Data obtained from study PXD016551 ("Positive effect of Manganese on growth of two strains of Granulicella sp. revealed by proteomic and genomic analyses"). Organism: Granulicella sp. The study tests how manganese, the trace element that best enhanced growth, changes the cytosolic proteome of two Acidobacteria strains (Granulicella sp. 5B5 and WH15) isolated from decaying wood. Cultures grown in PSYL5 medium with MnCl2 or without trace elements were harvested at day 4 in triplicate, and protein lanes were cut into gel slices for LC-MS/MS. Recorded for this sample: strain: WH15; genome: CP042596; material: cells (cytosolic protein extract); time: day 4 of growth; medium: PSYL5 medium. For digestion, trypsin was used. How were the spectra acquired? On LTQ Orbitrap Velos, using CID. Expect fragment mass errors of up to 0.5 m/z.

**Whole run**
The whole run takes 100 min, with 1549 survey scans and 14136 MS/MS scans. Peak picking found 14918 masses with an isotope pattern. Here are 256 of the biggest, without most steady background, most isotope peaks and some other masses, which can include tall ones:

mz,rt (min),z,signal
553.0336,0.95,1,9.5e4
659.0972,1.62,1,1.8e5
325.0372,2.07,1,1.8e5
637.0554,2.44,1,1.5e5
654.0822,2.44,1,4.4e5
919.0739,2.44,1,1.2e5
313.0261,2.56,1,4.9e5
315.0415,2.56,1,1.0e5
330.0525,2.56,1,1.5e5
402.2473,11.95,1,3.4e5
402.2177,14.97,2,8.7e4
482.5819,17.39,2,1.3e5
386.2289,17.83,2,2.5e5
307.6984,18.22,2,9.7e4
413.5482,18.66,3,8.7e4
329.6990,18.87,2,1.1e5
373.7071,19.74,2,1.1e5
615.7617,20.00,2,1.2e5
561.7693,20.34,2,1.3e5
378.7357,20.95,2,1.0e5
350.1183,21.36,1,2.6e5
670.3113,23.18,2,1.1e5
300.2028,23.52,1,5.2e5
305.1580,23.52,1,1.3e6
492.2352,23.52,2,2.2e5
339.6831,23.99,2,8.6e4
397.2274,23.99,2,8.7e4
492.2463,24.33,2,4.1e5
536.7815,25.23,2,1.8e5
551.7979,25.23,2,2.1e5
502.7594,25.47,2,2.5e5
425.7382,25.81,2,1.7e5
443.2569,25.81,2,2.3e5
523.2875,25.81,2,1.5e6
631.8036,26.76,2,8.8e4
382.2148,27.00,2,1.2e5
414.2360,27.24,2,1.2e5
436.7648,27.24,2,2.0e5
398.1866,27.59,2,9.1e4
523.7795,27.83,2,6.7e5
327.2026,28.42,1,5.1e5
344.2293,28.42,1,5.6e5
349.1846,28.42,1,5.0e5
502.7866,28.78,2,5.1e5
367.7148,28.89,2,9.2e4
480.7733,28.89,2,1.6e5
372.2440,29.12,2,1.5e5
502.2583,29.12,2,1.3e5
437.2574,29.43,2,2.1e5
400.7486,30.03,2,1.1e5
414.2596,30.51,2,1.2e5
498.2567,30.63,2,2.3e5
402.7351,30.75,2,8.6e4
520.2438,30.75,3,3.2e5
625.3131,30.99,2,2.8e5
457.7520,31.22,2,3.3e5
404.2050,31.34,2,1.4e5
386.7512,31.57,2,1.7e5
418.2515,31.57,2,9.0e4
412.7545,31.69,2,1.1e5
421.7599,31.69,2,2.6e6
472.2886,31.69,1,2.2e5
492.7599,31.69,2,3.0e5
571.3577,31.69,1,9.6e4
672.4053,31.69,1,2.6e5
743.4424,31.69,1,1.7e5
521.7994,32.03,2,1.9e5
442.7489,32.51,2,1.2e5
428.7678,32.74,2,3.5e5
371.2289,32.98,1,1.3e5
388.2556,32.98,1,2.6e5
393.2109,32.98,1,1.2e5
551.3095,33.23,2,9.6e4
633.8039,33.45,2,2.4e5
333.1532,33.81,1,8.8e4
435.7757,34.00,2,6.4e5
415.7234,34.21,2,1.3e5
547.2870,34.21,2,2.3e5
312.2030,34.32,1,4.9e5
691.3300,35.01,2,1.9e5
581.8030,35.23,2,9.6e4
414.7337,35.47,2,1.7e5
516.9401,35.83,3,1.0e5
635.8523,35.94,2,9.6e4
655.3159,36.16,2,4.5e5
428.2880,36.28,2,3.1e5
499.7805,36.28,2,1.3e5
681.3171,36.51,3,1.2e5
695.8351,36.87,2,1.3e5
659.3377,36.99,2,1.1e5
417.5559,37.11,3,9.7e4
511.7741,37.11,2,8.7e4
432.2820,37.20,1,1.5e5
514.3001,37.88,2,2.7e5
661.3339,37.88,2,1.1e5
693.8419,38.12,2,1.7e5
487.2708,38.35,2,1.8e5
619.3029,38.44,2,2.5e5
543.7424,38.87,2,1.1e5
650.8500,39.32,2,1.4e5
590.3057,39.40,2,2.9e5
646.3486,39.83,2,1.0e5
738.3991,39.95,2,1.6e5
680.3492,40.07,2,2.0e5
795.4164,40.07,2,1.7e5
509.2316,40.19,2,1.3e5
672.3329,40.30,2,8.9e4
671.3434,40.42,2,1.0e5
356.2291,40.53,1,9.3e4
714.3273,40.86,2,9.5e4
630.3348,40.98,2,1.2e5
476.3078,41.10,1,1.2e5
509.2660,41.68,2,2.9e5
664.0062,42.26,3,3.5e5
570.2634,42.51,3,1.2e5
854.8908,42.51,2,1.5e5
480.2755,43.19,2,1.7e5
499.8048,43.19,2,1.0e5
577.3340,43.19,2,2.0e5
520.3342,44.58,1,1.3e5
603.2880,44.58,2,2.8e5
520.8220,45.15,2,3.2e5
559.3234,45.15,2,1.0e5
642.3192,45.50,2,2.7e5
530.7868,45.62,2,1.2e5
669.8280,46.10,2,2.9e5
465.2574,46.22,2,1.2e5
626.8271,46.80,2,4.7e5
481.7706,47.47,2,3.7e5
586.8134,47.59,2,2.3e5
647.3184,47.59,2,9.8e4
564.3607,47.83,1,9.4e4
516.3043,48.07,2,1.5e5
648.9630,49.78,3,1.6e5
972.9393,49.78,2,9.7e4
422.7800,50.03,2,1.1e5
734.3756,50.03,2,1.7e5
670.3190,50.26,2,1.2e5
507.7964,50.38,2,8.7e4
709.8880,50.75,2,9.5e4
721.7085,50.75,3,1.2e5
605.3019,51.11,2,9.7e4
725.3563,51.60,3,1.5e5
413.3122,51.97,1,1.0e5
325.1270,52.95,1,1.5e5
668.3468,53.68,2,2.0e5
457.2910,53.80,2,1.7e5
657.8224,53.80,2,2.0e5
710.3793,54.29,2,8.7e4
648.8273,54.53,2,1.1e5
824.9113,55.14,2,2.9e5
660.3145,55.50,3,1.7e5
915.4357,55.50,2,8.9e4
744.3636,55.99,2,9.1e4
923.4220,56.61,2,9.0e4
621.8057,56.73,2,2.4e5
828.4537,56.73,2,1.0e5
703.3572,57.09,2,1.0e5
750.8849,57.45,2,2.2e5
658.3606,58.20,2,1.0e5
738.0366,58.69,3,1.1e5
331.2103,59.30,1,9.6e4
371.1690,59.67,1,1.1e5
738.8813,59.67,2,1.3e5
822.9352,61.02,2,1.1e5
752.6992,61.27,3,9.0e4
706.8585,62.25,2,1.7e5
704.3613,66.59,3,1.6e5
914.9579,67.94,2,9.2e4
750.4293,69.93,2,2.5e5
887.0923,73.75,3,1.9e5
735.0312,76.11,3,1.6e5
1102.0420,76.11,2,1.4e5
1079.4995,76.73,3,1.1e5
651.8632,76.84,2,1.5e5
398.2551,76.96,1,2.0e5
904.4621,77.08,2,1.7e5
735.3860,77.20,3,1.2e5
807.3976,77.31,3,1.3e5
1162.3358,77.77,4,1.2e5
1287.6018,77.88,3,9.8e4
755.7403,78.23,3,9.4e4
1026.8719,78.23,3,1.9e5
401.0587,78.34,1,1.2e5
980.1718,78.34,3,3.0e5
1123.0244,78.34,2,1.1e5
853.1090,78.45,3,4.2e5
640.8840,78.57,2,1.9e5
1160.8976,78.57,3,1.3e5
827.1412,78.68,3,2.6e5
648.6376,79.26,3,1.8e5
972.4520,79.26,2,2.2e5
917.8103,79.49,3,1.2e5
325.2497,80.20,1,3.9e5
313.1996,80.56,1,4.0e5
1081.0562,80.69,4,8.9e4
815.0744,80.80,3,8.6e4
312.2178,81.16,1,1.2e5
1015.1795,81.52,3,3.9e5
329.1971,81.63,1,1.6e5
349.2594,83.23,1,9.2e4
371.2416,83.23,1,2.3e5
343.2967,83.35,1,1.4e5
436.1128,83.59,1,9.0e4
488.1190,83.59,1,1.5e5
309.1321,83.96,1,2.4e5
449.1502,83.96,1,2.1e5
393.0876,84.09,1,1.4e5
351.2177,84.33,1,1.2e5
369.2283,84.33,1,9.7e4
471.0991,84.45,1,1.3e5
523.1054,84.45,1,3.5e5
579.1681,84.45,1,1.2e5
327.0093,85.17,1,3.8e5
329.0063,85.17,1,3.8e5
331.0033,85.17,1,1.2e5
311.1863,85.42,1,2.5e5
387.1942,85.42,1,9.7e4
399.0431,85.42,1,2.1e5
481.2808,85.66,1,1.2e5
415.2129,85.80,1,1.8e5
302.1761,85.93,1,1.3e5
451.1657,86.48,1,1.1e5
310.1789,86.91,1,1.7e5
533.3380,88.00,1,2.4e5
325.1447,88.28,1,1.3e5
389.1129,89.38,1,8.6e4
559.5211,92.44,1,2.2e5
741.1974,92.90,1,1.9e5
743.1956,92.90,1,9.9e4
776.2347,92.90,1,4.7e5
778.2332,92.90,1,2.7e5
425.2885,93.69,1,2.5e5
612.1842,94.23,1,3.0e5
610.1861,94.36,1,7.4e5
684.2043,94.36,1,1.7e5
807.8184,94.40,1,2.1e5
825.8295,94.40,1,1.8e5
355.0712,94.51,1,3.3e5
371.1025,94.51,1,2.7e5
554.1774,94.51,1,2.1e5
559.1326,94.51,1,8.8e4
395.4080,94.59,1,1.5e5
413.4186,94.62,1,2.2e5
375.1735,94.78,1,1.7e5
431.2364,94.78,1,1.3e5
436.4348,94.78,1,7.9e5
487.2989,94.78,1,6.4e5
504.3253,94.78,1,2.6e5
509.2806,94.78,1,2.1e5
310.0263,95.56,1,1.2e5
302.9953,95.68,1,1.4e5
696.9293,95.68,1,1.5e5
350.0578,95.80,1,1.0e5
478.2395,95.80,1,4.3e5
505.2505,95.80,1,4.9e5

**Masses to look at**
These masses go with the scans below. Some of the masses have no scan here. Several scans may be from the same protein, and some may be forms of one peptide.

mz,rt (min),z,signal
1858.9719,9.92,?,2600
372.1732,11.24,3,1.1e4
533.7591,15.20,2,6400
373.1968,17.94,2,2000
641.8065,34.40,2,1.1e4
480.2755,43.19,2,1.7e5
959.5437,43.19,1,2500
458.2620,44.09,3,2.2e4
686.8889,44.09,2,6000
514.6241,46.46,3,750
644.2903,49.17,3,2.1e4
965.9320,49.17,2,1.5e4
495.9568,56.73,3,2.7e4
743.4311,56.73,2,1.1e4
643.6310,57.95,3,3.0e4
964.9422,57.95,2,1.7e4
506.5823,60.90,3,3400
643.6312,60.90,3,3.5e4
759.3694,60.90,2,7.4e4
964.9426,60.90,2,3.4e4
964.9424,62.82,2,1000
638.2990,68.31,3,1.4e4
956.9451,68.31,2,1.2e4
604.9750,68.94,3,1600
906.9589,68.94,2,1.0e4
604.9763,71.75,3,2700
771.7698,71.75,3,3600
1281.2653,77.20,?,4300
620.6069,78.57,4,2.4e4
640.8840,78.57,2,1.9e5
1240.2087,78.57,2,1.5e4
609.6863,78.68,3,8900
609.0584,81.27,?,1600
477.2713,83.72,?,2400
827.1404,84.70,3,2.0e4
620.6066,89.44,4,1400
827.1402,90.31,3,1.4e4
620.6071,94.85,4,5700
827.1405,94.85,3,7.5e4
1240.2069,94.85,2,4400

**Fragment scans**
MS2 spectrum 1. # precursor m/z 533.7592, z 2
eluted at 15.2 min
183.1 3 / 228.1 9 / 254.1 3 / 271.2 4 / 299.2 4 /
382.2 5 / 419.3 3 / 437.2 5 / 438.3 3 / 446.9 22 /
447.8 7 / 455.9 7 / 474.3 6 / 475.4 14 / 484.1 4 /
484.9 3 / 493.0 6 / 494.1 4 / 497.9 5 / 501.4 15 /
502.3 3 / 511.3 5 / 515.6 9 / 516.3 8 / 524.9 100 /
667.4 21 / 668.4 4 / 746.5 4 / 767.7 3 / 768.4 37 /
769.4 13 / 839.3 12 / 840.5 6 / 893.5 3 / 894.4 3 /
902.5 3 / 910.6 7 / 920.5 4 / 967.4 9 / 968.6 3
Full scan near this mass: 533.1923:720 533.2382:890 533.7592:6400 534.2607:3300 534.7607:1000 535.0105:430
Call: VGAATETE(+14.02)M(+15.99)K
Match confidence: 90%
Interpreted peaks: 524.9 -> precursor-H2O 2+, 768.4 -> y6, 446.9 -> y8-H2O 2+, 667.4 -> y5, 501.4 -> a6, 475.4 -> y9-H2O 2+, 769.4 -> y6 isotope, 839.3 -> y7, 228.1 -> b3, 967.4 -> y9, 455.9 -> y8 2+, 910.6 -> y8, 840.5 -> y7 isotope, 437.2 -> y3, 382.2 -> b5-H2O, 511.3 -> b6-H2O, 920.5 -> b9, 271.2 -> a4, 668.4 -> y5 isotope, 299.2 -> b4, 893.5 -> y8-NH3, 419.3 -> y3-H2O, 902.5 -> b9-H2O

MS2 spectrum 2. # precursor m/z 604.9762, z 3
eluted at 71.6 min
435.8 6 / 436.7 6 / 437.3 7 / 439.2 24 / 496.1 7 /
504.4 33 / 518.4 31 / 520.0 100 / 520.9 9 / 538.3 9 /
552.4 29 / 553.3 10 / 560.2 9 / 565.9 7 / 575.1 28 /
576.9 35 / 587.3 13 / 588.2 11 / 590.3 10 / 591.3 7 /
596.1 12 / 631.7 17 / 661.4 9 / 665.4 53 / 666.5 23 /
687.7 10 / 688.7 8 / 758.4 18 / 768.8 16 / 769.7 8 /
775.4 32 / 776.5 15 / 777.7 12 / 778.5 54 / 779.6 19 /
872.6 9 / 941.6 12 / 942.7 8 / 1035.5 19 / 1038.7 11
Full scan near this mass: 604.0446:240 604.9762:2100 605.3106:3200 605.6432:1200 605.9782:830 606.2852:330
Call: M(+15.99)EAALENPYILIYEK
Match confidence: 99%
Interpreted peaks: 520.0 -> y8 2+, 778.5 -> y6, 665.4 -> y5, 576.9 -> y9 2+, 775.4 -> b7, 518.4 -> b9 2+, 552.4 -> y4, 575.1 -> b10 2+, 439.2 -> y3, 666.5 -> y5 isotope, 779.6 -> y6 isotope, 1035.5 -> b9, 631.7 -> b11 2+, 776.5 -> b7 isotope, 941.6 -> y7, 1038.7 -> y8, 553.3 -> y4 isotope, 872.6 -> b8, 661.4 -> b6, 942.7 -> y7 isotope, 565.9 -> b10-H2O 2+

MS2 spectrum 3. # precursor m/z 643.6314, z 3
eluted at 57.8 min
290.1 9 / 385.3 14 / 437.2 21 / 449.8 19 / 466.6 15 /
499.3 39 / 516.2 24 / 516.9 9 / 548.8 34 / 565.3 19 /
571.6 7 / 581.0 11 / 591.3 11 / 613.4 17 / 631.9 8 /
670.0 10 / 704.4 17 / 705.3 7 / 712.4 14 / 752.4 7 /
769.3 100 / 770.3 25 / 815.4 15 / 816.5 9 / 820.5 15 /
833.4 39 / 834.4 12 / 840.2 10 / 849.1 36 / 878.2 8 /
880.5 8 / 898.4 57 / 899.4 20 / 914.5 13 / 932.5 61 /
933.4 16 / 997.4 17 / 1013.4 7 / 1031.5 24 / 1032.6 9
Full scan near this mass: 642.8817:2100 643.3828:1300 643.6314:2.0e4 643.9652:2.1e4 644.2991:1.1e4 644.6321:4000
Call: unknown

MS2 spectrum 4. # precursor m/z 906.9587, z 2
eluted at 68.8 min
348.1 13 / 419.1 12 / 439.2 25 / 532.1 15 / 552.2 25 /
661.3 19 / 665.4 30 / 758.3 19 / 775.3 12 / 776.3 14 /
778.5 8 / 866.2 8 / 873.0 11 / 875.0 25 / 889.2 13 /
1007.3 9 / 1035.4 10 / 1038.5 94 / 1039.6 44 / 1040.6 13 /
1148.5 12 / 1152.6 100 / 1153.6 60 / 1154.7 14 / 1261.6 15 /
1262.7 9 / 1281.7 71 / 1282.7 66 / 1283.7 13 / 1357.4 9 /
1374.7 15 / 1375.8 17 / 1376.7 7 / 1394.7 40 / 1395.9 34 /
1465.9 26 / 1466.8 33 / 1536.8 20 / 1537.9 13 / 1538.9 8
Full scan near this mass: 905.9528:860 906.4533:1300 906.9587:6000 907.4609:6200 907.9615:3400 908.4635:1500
Same neutral mass as scan 2, in a different charge state, but 3 min earlier. Recurring here: that scan's b6, b7, b9, y3, y4, y5, y6 and y8.
Call: M(+15.99)EAALENPYILIYEK
Match confidence: 99%
Interpreted peaks: 1152.6 -> y9, 1038.5 -> y8, 1281.7 -> y10, 1282.7 -> y10 isotope, 1153.6 -> y9 isotope, 1039.6 -> y8 isotope, 1394.7 -> y11, 1395.9 -> y11 isotope, 665.4 -> y5, 1465.9 -> y12, 439.2 -> y3, 552.2 -> y4, 1536.8 -> y13, 758.3 -> b7-NH3, 661.3 -> b6, 532.1 -> b5, 1261.6 -> b11, 1374.7 -> b12, 1537.9 -> y13 isotope, 348.1 -> b3, 775.3 -> b7, 419.1 -> b4, 1148.5 -> b10, 1035.4 -> b9, 1262.7 -> b11 isotope, 778.5 -> y6

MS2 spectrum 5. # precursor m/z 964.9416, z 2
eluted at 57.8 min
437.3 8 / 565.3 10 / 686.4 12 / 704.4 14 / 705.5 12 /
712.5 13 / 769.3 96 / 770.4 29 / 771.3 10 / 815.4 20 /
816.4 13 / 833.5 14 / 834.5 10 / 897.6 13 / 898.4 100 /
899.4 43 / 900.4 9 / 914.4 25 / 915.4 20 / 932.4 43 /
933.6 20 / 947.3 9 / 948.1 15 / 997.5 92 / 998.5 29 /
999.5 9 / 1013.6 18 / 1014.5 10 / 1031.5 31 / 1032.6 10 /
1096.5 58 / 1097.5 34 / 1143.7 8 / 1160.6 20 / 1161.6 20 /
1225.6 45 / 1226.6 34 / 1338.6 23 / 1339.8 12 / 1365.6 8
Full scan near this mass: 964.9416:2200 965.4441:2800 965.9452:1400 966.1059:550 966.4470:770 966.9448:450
Call: unassigned

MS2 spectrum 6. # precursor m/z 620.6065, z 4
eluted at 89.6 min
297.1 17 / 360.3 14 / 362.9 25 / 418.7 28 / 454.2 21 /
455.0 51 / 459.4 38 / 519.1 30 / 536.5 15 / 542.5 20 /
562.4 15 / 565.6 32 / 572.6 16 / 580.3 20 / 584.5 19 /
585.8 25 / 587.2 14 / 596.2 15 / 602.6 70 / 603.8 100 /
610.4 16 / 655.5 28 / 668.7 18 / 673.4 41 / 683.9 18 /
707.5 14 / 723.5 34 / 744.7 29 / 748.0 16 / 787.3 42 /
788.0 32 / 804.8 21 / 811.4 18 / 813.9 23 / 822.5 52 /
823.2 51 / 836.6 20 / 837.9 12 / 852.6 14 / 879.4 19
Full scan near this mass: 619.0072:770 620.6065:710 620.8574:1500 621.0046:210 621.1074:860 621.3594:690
Call: TAKPLVIIAEDVDGEALATLVVNK
Match confidence: 90%
Interpreted peaks: 822.5 -> y16 2+, 787.3 -> y15 2+, 673.4 -> y6, 459.4 -> y4, 723.5 -> b7, 519.1 -> b10 2+, 655.5 -> y6-H2O, 836.6 -> b8, 610.4 -> b6, 360.3 -> y3

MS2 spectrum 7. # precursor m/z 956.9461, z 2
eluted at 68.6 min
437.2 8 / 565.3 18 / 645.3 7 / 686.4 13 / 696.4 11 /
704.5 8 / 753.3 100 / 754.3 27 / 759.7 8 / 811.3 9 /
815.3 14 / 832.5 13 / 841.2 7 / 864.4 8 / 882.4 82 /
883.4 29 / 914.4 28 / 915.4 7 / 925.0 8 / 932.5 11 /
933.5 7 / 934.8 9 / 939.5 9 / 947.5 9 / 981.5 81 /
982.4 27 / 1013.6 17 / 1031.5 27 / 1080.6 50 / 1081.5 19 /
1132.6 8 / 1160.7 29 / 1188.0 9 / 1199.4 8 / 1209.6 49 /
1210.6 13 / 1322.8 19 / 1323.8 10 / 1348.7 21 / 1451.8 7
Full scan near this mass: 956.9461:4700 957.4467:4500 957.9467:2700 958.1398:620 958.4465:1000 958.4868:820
Call: no reliable match

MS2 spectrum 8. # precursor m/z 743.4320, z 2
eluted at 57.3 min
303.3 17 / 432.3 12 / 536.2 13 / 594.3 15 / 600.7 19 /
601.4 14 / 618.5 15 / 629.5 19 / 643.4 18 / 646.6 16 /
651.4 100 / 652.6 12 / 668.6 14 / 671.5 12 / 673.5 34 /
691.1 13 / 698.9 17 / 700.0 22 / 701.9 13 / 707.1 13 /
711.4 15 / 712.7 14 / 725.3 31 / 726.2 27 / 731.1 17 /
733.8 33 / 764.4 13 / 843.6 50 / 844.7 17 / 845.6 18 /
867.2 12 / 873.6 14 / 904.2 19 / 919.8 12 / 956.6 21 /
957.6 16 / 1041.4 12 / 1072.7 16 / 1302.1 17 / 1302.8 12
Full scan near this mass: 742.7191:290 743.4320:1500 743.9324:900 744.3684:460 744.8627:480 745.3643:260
Call: AITEDLGIKLEGVK
Match confidence: 99%
Interpreted peaks: 651.4 -> y12 2+, 843.6 -> y8, 673.5 -> y6, 956.6 -> y9, 643.4 -> b6, 844.7 -> y8 isotope, 303.3 -> y3, 957.6 -> y9 isotope, 432.3 -> y4

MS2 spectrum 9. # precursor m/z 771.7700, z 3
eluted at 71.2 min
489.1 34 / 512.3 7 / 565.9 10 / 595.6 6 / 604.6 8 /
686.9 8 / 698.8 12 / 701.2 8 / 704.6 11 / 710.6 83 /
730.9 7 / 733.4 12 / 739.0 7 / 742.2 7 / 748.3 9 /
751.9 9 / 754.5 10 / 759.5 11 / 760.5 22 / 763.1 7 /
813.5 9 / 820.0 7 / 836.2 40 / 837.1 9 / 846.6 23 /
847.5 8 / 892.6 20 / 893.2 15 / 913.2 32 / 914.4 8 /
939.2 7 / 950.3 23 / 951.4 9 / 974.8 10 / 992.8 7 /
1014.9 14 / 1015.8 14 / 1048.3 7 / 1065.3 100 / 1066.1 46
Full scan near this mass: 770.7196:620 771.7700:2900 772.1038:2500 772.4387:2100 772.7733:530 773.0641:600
Call: AITEDLGIKLEGVKIEDLGTAK
Match confidence: 99%
Interpreted peaks: 1065.3 -> y20 2+, 710.6 -> y20 3+, 836.2 -> y16 2+, 913.2 -> b17 2+, 950.3 -> y18 2+, 846.6 -> y8, 892.6 -> y17 2+, 1014.9 -> y19 2+, 733.4 -> y7, 974.8 -> y9, 565.9 -> y11 2+, 748.3 -> y21 3+, 813.5 -> b8, 847.5 -> y8 isotope, 686.9 -> y13 2+, 512.3 -> b5-H2O

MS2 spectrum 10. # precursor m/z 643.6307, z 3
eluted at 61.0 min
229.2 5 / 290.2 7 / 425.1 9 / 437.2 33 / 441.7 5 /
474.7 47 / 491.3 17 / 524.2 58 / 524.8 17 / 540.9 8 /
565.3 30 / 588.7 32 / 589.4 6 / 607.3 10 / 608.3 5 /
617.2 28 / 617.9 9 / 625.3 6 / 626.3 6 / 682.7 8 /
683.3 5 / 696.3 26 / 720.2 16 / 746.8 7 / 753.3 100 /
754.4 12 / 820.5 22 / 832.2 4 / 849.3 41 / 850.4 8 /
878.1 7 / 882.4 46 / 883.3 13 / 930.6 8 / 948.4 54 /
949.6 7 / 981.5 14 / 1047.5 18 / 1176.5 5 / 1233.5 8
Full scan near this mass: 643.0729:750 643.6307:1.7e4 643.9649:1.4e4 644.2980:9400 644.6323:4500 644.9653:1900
Call: unidentified

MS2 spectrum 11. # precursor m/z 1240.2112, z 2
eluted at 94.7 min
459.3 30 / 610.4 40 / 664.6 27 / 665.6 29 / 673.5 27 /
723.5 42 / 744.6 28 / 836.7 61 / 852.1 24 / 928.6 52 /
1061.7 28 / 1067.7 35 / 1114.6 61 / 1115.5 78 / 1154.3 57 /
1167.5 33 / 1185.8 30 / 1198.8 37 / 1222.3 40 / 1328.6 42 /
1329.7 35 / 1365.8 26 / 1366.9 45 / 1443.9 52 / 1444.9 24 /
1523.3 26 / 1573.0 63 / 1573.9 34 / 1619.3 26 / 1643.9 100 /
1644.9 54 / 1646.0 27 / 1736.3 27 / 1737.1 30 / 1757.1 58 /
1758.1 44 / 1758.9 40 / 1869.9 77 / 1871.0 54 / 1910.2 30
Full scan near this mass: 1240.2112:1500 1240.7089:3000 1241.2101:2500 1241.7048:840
Same neutral mass as scan 6, in a different charge state, but 5 min later. The peaks in common include scan 6's b6, b7, b8, y4 and y6.
Call: TAKPLVIIAEDVDGEALATLVVNK
Match confidence: 99%
Interpreted peaks: 1643.9 -> y16, 1869.9 -> y18, 1573.0 -> y15, 836.7 -> b8, 1114.6 -> y11, 1757.1 -> y17, 1154.3 -> y22 2+, 1871.0 -> y18 isotope, 1644.9 -> y16 isotope, 1443.9 -> y14, 928.6 -> y9, 1758.1 -> y17 isotope, 723.5 -> b7, 1328.6 -> y13, 610.4 -> b6, 1329.7 -> y13 isotope, 1573.9 -> y15 isotope, 1167.5 -> b23 2+, 459.3 -> y4, 744.6 -> y7, 1736.3 -> b17, 673.5 -> y6, 1365.8 -> b13, 1444.9 -> y14 isotope

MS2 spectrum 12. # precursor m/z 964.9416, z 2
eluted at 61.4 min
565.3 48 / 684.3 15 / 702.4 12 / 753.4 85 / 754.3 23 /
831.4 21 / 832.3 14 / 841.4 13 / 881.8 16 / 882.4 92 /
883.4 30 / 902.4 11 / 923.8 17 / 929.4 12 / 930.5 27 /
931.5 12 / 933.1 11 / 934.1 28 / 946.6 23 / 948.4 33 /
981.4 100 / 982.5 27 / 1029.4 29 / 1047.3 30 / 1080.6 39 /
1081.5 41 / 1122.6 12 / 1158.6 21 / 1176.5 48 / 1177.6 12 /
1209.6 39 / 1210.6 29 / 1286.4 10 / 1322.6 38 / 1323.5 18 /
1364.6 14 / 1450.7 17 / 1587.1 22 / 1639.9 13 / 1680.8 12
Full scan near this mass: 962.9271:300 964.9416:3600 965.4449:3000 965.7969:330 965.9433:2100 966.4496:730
Call: unknown

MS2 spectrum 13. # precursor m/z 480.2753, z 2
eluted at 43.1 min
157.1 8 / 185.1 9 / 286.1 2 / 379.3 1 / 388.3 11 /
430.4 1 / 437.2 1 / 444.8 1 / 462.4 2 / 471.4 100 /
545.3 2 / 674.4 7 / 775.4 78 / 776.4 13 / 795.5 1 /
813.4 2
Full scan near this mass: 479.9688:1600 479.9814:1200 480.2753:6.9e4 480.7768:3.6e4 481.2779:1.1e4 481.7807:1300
Call: AITEDLGIK
Match confidence: 99%
Interpreted peaks: 471.4 -> precursor-H2O 2+, 775.4 -> y7, 776.4 -> y7 isotope, 388.3 -> y7 2+, 185.1 -> b2, 157.1 -> a2, 674.4 -> y6, 813.4 -> b8, 545.3 -> y5, 286.1 -> b3, 795.5 -> b8-H2O

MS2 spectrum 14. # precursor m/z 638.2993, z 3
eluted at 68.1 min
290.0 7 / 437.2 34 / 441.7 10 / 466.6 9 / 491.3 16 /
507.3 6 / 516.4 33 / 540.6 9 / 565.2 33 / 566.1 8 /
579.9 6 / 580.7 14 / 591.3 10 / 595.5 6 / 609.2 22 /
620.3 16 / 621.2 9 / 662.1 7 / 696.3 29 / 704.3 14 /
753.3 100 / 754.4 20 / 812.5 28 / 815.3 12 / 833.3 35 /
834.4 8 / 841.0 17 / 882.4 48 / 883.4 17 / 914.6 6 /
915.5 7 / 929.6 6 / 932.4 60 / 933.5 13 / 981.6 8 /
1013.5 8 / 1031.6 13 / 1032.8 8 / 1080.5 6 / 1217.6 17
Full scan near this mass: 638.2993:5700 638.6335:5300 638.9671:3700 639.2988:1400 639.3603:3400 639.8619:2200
Call: unassigned

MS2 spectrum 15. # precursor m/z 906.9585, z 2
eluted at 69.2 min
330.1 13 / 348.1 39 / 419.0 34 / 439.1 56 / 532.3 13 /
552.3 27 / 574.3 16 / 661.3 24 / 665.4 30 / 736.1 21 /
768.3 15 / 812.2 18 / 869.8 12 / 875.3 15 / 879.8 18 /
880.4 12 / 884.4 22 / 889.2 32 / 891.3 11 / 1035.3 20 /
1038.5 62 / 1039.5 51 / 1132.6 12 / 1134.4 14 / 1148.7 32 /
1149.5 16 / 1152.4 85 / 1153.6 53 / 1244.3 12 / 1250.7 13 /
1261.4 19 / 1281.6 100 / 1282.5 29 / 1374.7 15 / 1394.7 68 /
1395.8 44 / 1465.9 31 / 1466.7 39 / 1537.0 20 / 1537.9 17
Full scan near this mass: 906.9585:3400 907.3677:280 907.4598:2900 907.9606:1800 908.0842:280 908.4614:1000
Same precursor as scan 4 and at about the same time. Shared peaks include scan 4's y3, y4, y5, y8, y9, y10, y11 and y12.
Call: M(+15.99)EAALENPYILIYEK
Match confidence: 99%
Interpreted peaks: 1281.6 -> y10, 1152.4 -> y9, 1394.7 -> y11, 1038.5 -> y8, 439.1 -> y3, 1153.6 -> y9 isotope, 1039.5 -> y8 isotope, 1395.8 -> y11 isotope, 348.1 -> b3, 419.0 -> b4, 1148.7 -> b10, 1465.9 -> y12, 665.4 -> y5, 1282.5 -> y10 isotope, 552.3 -> y4, 661.3 -> b6, 1035.3 -> b9, 1149.5 -> b10 isotope, 1374.7 -> b12, 532.3 -> b5, 330.1 -> b3-H2O

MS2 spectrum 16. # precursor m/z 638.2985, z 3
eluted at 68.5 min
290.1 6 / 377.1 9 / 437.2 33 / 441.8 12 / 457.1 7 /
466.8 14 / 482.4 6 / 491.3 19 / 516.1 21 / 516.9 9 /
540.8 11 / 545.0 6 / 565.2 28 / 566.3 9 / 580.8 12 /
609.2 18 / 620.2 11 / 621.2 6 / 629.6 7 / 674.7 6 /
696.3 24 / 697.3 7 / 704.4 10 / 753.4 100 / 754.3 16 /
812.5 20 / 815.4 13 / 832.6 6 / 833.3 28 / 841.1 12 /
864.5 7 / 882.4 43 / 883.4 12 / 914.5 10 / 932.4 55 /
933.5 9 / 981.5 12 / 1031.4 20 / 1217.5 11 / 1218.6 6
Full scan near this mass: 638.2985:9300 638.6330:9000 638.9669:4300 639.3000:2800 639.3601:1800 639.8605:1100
Call: no peptide assigned

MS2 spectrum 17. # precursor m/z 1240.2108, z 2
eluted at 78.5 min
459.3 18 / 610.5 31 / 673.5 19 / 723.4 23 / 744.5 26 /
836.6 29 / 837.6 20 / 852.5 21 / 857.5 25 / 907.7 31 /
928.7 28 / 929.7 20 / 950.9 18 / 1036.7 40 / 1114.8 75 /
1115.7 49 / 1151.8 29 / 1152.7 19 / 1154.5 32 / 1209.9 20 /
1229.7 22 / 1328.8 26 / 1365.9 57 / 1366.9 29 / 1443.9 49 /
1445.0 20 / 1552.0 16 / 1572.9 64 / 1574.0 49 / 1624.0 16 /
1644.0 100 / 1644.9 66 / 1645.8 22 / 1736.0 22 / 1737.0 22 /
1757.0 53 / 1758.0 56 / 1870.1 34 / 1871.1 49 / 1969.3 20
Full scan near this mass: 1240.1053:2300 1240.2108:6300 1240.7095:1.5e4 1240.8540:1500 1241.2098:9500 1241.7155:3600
Same precursor as scan 11, but 16 min earlier. Recurring here: that scan's y11, y13, y14, y15, y16, y17, y18 and y22 2+.
Call: TAKPLVIIAEDVDGEALATLVVNK
Match confidence: 99%
Interpreted peaks: 1644.0 -> y16, 1114.8 -> y11, 1644.9 -> y16 isotope, 1572.9 -> y15, 1365.9 -> b13, 1758.0 -> y17 isotope, 1757.0 -> y17, 1443.9 -> y14, 1115.7 -> y11 isotope, 1574.0 -> y15 isotope, 1036.7 -> b10, 1870.1 -> y18, 1154.5 -> y22 2+, 907.7 -> b9, 610.5 -> b6, 836.6 -> b8, 1151.8 -> b11, 1366.9 -> b13 isotope, 928.7 -> y9, 744.5 -> y7, 1328.8 -> y13, 857.5 -> y8, 1736.0 -> b17, 1229.7 -> y12, 1737.0 -> b17 isotope, 1969.3 -> y19, 929.7 -> y9 isotope, 1445.0 -> y14 isotope, 837.6 -> b8 isotope, 673.5 -> y6, 1152.7 -> b11 isotope, 459.3 -> y4, 1552.0 -> b15

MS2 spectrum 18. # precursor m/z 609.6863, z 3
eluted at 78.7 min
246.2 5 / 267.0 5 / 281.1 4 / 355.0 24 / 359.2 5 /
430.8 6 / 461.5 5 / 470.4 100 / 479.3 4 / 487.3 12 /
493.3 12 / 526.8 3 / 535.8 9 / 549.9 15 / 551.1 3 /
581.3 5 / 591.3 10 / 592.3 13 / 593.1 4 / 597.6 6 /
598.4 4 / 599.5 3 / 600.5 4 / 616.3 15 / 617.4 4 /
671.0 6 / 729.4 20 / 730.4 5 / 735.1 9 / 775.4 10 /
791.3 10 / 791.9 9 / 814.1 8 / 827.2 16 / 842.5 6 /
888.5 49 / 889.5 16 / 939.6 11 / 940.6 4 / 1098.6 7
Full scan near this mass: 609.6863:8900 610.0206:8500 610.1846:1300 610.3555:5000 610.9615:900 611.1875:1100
Call: ISSMKDLLPLLEQIAR
Match confidence: 99%
Interpreted peaks: 470.4 -> y8 2+, 888.5 -> b8, 729.4 -> y6, 889.5 -> b8 isotope, 827.2 -> b15 2+, 616.3 -> y5, 549.9 -> b10 2+, 493.3 -> b9 2+, 487.3 -> y4, 939.6 -> y8, 775.4 -> b7, 791.3 -> b14 2+, 735.1 -> b13 2+, 814.1 -> y14 2+, 1098.6 -> b10, 671.0 -> b12 2+, 842.5 -> y7, 246.2 -> y2, 359.2 -> y3, 730.4 -> y6 isotope, 940.6 -> y8 isotope, 617.4 -> y5 isotope, 526.8 -> y9 2+

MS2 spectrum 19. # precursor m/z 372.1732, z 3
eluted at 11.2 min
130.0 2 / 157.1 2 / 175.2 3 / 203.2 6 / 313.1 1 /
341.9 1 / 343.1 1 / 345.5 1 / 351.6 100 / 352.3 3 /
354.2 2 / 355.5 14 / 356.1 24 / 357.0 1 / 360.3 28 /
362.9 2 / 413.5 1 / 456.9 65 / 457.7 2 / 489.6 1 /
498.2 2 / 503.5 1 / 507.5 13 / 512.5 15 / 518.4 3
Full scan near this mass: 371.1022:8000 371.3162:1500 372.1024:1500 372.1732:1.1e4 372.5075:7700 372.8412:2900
Call: TTSDYDREK
Match confidence: 98%
Interpreted peaks: 456.9 -> y7 2+, 356.1 -> y5 2+, 507.5 -> y8 2+, 175.2 -> a2, 498.2 -> y8-H2O 2+, 130.0 -> y1-NH3

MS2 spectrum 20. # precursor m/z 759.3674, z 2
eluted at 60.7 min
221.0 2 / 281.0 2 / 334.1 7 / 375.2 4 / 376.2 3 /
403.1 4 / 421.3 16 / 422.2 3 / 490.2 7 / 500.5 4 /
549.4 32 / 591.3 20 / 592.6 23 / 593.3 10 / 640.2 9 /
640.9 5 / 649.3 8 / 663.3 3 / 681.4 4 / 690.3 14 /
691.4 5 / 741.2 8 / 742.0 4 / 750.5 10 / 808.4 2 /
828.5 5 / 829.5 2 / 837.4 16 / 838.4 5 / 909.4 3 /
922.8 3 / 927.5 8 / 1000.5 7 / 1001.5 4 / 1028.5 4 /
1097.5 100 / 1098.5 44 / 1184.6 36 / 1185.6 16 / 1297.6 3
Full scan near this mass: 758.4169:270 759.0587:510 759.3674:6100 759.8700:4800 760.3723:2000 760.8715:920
Call: GYLSPYFVTDAER
Match confidence: 99%
Interpreted peaks: 1097.5 -> y9, 1098.5 -> y9 isotope, 1184.6 -> y10, 549.4 -> y9 2+, 592.6 -> y10 2+, 591.3 -> y5, 1185.6 -> y10 isotope, 421.3 -> b4, 837.4 -> y7, 690.3 -> y6, 750.5 -> precursor-H2O 2+, 640.2 -> y11-H2O 2+, 649.3 -> y11 2+, 927.5 -> b8, 334.1 -> b3, 828.5 -> b7, 838.4 -> y7 isotope, 691.4 -> y6 isotope, 375.2 -> y3, 403.1 -> b4-H2O, 1028.5 -> b9, 681.4 -> b6, 909.4 -> b8-H2O, 1297.6 -> y11, 663.3 -> b6-H2O, 422.2 -> b4 isotope, 221.0 -> b2, 829.5 -> b7 isotope

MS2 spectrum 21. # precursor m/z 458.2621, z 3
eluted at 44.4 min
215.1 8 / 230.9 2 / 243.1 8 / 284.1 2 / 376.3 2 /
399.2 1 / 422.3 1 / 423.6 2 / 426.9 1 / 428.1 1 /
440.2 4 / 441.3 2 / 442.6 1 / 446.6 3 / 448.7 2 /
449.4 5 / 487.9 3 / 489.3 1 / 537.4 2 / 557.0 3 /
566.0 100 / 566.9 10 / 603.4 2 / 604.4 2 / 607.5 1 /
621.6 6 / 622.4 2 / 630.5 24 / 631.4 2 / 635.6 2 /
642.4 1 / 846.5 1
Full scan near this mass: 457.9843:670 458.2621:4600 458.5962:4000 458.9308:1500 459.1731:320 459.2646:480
Call: LEGVKIEDLGTAK
Match confidence: 99%
Interpreted peaks: 566.0 -> y11 2+, 630.5 -> y12 2+, 243.1 -> b2, 215.1 -> a2, 621.6 -> y12-H2O 2+, 487.9 -> y9 2+, 557.0 -> y11-H2O 2+, 604.4 -> y6

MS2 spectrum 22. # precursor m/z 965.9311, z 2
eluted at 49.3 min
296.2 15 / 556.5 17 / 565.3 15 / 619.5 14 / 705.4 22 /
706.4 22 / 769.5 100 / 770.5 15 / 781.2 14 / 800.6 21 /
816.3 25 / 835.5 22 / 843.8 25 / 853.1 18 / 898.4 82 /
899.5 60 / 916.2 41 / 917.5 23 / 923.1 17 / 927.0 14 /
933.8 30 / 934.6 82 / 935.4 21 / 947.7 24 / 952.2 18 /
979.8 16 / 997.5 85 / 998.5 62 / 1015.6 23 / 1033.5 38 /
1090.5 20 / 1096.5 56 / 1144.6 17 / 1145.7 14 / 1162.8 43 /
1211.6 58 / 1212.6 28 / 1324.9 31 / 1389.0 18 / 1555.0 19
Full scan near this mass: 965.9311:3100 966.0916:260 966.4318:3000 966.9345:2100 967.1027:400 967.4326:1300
Call: TM(+15.99)ETQLDVVEGM(+15.99)QFDR
Match confidence: 90%
Interpreted peaks: 769.5 -> y6, 997.5 -> y8, 934.6 -> b8, 898.4 -> y7, 998.5 -> y8 isotope, 899.5 -> y7 isotope, 1211.6 -> y10, 1096.5 -> y9, 1162.8 -> b10, 1033.5 -> b9, 1324.9 -> y11, 1212.6 -> y10 isotope, 1015.6 -> b9-H2O, 917.5 -> b8-NH3, 835.5 -> b7, 935.4 -> b8 isotope, 1144.6 -> b10-H2O, 770.5 -> y6 isotope, 565.3 -> y4, 1145.7 -> b10-H2O isotope

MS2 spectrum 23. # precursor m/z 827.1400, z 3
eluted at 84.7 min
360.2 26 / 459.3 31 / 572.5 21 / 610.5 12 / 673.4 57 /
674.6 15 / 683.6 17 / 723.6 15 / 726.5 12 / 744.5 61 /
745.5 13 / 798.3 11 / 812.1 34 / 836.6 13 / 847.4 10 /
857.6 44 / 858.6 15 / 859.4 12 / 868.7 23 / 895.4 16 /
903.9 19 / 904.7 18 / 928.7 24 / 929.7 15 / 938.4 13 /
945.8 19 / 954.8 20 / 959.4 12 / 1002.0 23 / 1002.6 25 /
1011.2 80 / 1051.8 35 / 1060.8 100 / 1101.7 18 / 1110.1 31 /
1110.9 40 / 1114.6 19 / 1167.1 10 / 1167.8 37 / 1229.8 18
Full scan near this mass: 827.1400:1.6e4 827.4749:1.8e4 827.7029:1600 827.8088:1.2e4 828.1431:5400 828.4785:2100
The same neutral mass as scan 6, at another charge, but 5 min earlier. Recurring here: scan 6's b6, b7, b8, y3, y4 and y6.
Call: TAKPLVIIAEDVDGEALATLVVNK
Match confidence: 99%
Interpreted peaks: 1060.8 -> b21 2+, 1011.2 -> b20 2+, 744.5 -> y7, 673.4 -> y6, 857.6 -> y8, 1051.8 -> b21-H2O 2+, 812.1 -> b16 2+, 1110.1 -> b22 2+, 459.3 -> y4, 360.2 -> y3, 928.7 -> y9, 868.7 -> b17 2+, 572.5 -> y5, 954.8 -> b19 2+, 903.9 -> b18 2+, 1114.6 -> y11, 1229.8 -> y12, 683.6 -> b13 2+, 674.6 -> y6 isotope, 723.6 -> b7, 929.7 -> y9 isotope, 858.6 -> y8 isotope, 836.6 -> b8, 745.5 -> y7 isotope, 726.5 -> y7-H2O, 610.5 -> b6, 1167.1 -> b23 2+

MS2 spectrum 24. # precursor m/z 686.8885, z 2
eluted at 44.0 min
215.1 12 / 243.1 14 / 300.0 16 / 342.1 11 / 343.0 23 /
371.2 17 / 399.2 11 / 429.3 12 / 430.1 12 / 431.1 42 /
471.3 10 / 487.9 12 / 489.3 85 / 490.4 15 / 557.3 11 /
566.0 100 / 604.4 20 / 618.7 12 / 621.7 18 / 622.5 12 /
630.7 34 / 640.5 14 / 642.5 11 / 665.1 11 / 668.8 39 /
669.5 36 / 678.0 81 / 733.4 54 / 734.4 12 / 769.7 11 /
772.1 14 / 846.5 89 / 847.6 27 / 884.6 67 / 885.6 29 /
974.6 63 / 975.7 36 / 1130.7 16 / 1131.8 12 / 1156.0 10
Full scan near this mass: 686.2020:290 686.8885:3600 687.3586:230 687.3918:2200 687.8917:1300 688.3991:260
The same neutral mass as scan 21, at another charge and at about the same time. Recurring here: that scan's b2, y6, y9 2+, y11 2+ and y12 2+.
Call: LEGVKIEDLGTAK
Match confidence: 99%
Interpreted peaks: 566.0 -> y11 2+, 846.5 -> y8, 489.3 -> y5, 678.0 -> precursor-H2O 2+, 884.6 -> b8, 974.6 -> y9, 733.4 -> y7, 975.7 -> y9 isotope, 630.7 -> y12 2+, 885.6 -> b8 isotope, 847.6 -> y8 isotope, 604.4 -> y6, 371.2 -> a4, 1130.7 -> y11, 490.4 -> y5 isotope, 243.1 -> b2, 640.5 -> b6, 487.9 -> y9 2+, 734.4 -> y7 isotope, 1131.8 -> y11 isotope, 215.1 -> a2, 399.2 -> b4, 471.3 -> y5-H2O

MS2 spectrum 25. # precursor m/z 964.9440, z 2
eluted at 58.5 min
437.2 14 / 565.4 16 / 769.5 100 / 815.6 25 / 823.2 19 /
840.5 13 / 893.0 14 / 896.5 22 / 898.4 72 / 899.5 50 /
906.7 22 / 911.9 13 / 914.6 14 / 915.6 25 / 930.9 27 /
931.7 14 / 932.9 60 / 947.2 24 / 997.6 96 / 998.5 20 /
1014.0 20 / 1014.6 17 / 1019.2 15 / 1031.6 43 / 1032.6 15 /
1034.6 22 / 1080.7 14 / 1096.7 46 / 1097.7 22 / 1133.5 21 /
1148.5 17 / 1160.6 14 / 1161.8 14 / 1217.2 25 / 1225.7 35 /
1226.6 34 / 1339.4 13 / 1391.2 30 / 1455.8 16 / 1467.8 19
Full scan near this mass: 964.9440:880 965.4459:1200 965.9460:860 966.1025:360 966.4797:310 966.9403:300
Call: unknown

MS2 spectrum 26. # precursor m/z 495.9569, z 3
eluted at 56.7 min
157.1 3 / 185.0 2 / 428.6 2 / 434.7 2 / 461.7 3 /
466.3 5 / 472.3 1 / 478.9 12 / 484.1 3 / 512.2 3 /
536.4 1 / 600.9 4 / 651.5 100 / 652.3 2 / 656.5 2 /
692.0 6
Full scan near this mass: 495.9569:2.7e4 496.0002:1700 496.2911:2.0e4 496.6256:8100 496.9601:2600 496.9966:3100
Compared with scan 9, the neutral mass is about 827.44 Da lighter. Moved by the same mass, divided by the ion's charge: scan 9's y17 2+ to 478.9 (y9 2+ here), y19 2+ to 600.9 (y11 2+ here), y20 2+ to 651.5 (y12 2+ here).
Call: AITEDLGIKLEGVK
Match confidence: 90%
Interpreted peaks: 651.5 -> y12 2+, 478.9 -> y9 2+, 600.9 -> y11 2+, 512.2 -> b5-H2O, 157.1 -> a2, 185.0 -> b2

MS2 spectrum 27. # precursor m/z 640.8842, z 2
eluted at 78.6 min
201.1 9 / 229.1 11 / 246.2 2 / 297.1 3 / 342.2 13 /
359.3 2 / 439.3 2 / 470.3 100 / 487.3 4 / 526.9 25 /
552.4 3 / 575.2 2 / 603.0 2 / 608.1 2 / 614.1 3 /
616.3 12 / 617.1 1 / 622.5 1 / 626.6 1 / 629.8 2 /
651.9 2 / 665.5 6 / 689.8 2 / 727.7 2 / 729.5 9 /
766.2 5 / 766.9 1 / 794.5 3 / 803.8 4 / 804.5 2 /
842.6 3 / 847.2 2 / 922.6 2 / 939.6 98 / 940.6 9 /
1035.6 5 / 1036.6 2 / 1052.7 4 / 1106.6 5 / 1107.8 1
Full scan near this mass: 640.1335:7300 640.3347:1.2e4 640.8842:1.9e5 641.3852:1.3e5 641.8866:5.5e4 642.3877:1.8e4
Against scan 18, the neutral mass is about 546.28 Da lighter. Shared peaks include that scan's y2, y3, y4, y5, y6, y7, y8 and y9 2+. Moved by the same mass: that scan's b7 to 229.1 (b2 here), b8 to 342.2 (b3 here), b10 to 552.4 (b5 here).
Call: DLLPLLEQIAR
Match confidence: 99%
Interpreted peaks: 470.3 -> y8 2+ or y4-NH3, 939.6 -> y8, 526.9 -> y9 2+, 342.2 -> b3, 616.3 -> y5, 229.1 -> b2, 729.5 -> y6, 201.1 -> a2, 940.6 -> y8 isotope, 665.5 -> b6, 1106.6 -> b10, 487.3 -> y4, 1052.7 -> y9, 794.5 -> b7, 552.4 -> b5, 842.6 -> y7, 246.2 -> y2, 359.3 -> y3, 1107.8 -> b10 isotope

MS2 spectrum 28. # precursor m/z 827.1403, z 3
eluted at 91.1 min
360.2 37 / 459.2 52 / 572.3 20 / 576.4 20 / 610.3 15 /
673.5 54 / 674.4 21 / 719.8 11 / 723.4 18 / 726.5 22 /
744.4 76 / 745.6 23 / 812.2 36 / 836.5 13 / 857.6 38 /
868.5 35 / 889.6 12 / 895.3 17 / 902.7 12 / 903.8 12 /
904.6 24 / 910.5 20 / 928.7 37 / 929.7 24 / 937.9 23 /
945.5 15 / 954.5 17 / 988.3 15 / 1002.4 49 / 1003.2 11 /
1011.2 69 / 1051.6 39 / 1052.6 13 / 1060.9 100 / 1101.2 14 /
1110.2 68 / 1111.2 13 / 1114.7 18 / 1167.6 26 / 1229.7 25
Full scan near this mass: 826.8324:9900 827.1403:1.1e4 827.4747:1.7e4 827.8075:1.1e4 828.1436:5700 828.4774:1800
The same precursor as scan 23, but 6 min later. Recurring here: scan 23's y4, y5, y6, y7, y8, y9, y11 and y12.
Call: TAKPLVIIAEDVDGEALATLVVNK
Match confidence: 99%
Interpreted peaks: 1060.9 -> b21 2+, 744.4 -> y7, 1011.2 -> b20 2+, 1110.2 -> b22 2+, 673.5 -> y6, 459.2 -> y4, 1051.6 -> b21-H2O 2+, 857.6 -> y8, 360.2 -> y3, 928.7 -> y9, 812.2 -> b16 2+, 868.5 -> b17 2+, 1167.6 -> b23 2+, 1229.7 -> y12, 929.7 -> y9 isotope, 745.6 -> y7 isotope, 726.5 -> y7-H2O, 674.4 -> y6 isotope, 572.3 -> y5, 576.4 -> b11 2+, 910.5 -> y9-H2O, 723.4 -> b7, 1114.7 -> y11, 954.5 -> b19 2+, 610.3 -> b6, 945.5 -> b19-H2O 2+, 1101.2 -> b22-H2O 2+, 836.5 -> b8, 889.6 -> b9-H2O, 903.8 -> b18 2+

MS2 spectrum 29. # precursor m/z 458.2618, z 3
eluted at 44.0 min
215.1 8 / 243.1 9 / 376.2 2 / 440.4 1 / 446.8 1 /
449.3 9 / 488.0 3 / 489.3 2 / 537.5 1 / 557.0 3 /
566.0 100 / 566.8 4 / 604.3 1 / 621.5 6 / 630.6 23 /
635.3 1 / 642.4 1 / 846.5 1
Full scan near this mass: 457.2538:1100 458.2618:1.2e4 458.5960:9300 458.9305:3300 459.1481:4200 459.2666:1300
The same precursor as scan 21 and at about the same time. Recurring here: that scan's b2, y6, y9 2+, y11 2+ and y12 2+.
Call: LEGVKIEDLGTAK
Match confidence: 99%
Interpreted peaks: 566.0 -> y11 2+, 630.6 -> y12 2+, 243.1 -> b2, 215.1 -> a2, 621.5 -> y12-H2O 2+, 557.0 -> y11-H2O 2+, 488.0 -> y9 2+, 376.2 -> y4, 489.3 -> y5, 846.5 -> y8, 604.3 -> y6

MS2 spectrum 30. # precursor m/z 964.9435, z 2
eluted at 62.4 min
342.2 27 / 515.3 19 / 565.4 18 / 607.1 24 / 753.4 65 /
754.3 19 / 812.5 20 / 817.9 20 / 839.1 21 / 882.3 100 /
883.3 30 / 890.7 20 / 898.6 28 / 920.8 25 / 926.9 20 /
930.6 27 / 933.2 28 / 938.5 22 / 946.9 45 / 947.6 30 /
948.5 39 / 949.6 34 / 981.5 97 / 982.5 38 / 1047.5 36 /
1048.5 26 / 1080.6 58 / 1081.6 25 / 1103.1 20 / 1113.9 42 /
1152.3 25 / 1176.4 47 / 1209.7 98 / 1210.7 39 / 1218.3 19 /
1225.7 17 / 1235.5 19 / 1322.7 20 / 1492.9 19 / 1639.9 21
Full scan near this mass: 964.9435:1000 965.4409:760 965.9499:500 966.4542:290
Call: unknown

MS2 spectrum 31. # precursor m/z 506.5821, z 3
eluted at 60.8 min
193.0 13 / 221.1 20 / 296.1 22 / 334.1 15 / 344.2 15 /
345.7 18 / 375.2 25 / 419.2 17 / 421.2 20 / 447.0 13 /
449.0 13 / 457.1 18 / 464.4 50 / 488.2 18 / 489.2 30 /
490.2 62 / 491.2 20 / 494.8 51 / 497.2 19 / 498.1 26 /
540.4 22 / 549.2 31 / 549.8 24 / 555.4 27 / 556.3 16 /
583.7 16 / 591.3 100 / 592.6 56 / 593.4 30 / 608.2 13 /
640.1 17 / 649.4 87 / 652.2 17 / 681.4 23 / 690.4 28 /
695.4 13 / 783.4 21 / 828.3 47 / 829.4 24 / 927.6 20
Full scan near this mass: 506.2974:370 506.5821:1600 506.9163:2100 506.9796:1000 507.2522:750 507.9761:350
Same neutral mass as scan 20, at another charge and at about the same time. Recurring here: that scan's b6, b7, b8, y3, y5, y6, y9 2+ and y11 2+.
Call: GYLSPYFVTDAER
Match confidence: 99%
Interpreted peaks: 591.3 -> y5, 649.4 -> y11 2+, 490.2 -> y4, 464.4 -> b8 2+, 828.3 -> b7, 549.2 -> y9 2+, 690.4 -> y6, 375.2 -> y3, 829.4 -> b7 isotope, 681.4 -> b6, 540.4 -> y9-H2O 2+, 296.1 -> y5 2+, 927.6 -> b8, 421.2 -> b4, 221.1 -> b2, 491.2 -> y4 isotope, 345.7 -> y6 2+, 419.2 -> y7 2+, 334.1 -> b3, 608.2 -> b11 2+, 193.0 -> a2

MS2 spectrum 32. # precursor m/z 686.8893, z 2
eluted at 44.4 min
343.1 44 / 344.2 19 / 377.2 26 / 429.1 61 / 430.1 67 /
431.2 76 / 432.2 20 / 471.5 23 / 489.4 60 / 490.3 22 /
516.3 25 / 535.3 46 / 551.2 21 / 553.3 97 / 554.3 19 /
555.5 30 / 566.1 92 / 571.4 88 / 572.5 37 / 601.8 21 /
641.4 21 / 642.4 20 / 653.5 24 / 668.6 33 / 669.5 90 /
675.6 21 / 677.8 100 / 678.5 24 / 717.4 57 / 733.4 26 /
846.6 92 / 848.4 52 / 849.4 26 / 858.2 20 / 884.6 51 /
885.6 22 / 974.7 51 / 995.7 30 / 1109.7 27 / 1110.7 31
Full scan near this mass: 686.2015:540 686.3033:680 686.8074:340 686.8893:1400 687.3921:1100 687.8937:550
Same neutral mass as scan 29, in a different charge state and at about the same time. Recurring here: that scan's y5, y8 and y11 2+.
Call: LEGVKIEDLGTAK
Match confidence: 90%
Interpreted peaks: 677.8 -> precursor-H2O 2+, 846.6 -> y8, 566.1 -> y11 2+, 489.4 -> y5, 974.7 -> y9, 884.6 -> b8, 733.4 -> y7, 471.5 -> y5-H2O, 490.3 -> y5 isotope, 885.6 -> b8 isotope

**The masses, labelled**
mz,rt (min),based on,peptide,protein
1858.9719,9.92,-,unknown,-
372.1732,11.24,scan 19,TTSDYDREK,groEL
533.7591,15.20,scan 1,VGAATETE(+14.02)M(+15.99)K,groEL
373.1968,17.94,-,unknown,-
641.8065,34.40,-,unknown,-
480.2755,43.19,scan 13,AITEDLGIK,groEL
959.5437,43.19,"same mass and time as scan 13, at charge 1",AITEDLGIK,groEL
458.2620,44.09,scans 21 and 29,LEGVKIEDLGTAK,groEL
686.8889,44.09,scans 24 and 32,LEGVKIEDLGTAK,groEL
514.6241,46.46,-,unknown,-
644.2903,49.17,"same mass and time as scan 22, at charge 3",TM(+15.99)ETQLDVVEGM(+15.99)QFDR,groEL
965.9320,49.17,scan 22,TM(+15.99)ETQLDVVEGM(+15.99)QFDR,groEL
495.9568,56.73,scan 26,AITEDLGIKLEGVK,groEL
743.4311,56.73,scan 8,AITEDLGIKLEGVK,groEL
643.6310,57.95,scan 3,unknown,-
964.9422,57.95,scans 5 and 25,unknown,-
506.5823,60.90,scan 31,GYLSPYFVTDAER,groEL
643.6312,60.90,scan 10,unknown,-
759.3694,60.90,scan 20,GYLSPYFVTDAER,groEL
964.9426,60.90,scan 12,unknown,-
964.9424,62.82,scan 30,unknown,-
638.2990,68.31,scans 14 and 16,unknown,-
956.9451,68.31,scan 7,unknown,-
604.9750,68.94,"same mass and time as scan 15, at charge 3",M(+15.99)EAALENPYILIYEK,groEL
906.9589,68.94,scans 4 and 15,M(+15.99)EAALENPYILIYEK,groEL
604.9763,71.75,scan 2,M(+15.99)EAALENPYILIYEK,groEL
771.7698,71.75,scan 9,AITEDLGIKLEGVKIEDLGTAK,groEL
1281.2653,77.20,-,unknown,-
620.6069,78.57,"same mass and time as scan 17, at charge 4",TAKPLVIIAEDVDGEALATLVVNK,groEL
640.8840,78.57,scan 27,DLLPLLEQIAR,groEL
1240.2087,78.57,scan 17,TAKPLVIIAEDVDGEALATLVVNK,groEL
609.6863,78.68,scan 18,ISSMKDLLPLLEQIAR,groEL
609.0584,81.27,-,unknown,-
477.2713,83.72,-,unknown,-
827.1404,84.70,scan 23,TAKPLVIIAEDVDGEALATLVVNK,groEL
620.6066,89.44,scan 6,TAKPLVIIAEDVDGEALATLVVNK,groEL
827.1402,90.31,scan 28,TAKPLVIIAEDVDGEALATLVVNK,groEL
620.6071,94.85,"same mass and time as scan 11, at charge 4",TAKPLVIIAEDVDGEALATLVVNK,groEL
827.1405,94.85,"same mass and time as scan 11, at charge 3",TAKPLVIIAEDVDGEALATLVVNK,groEL
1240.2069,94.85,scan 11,TAKPLVIIAEDVDGEALATLVVNK,groEL

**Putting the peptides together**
- Scans 1, 2, 4, 6, 8, 9, 11, 13, 15, 17, 18, 19, 20, 21, 22, 23, 24, 26, 27, 28, 29, 31 and 32: 12 peptides of Chaperonin GroEL (groEL, A0A7W8E5M3, Granulicella aggregans). These scans cover residues 191-234, 236-275, 309-330, 365-373 and 390-399 of its 557 residues.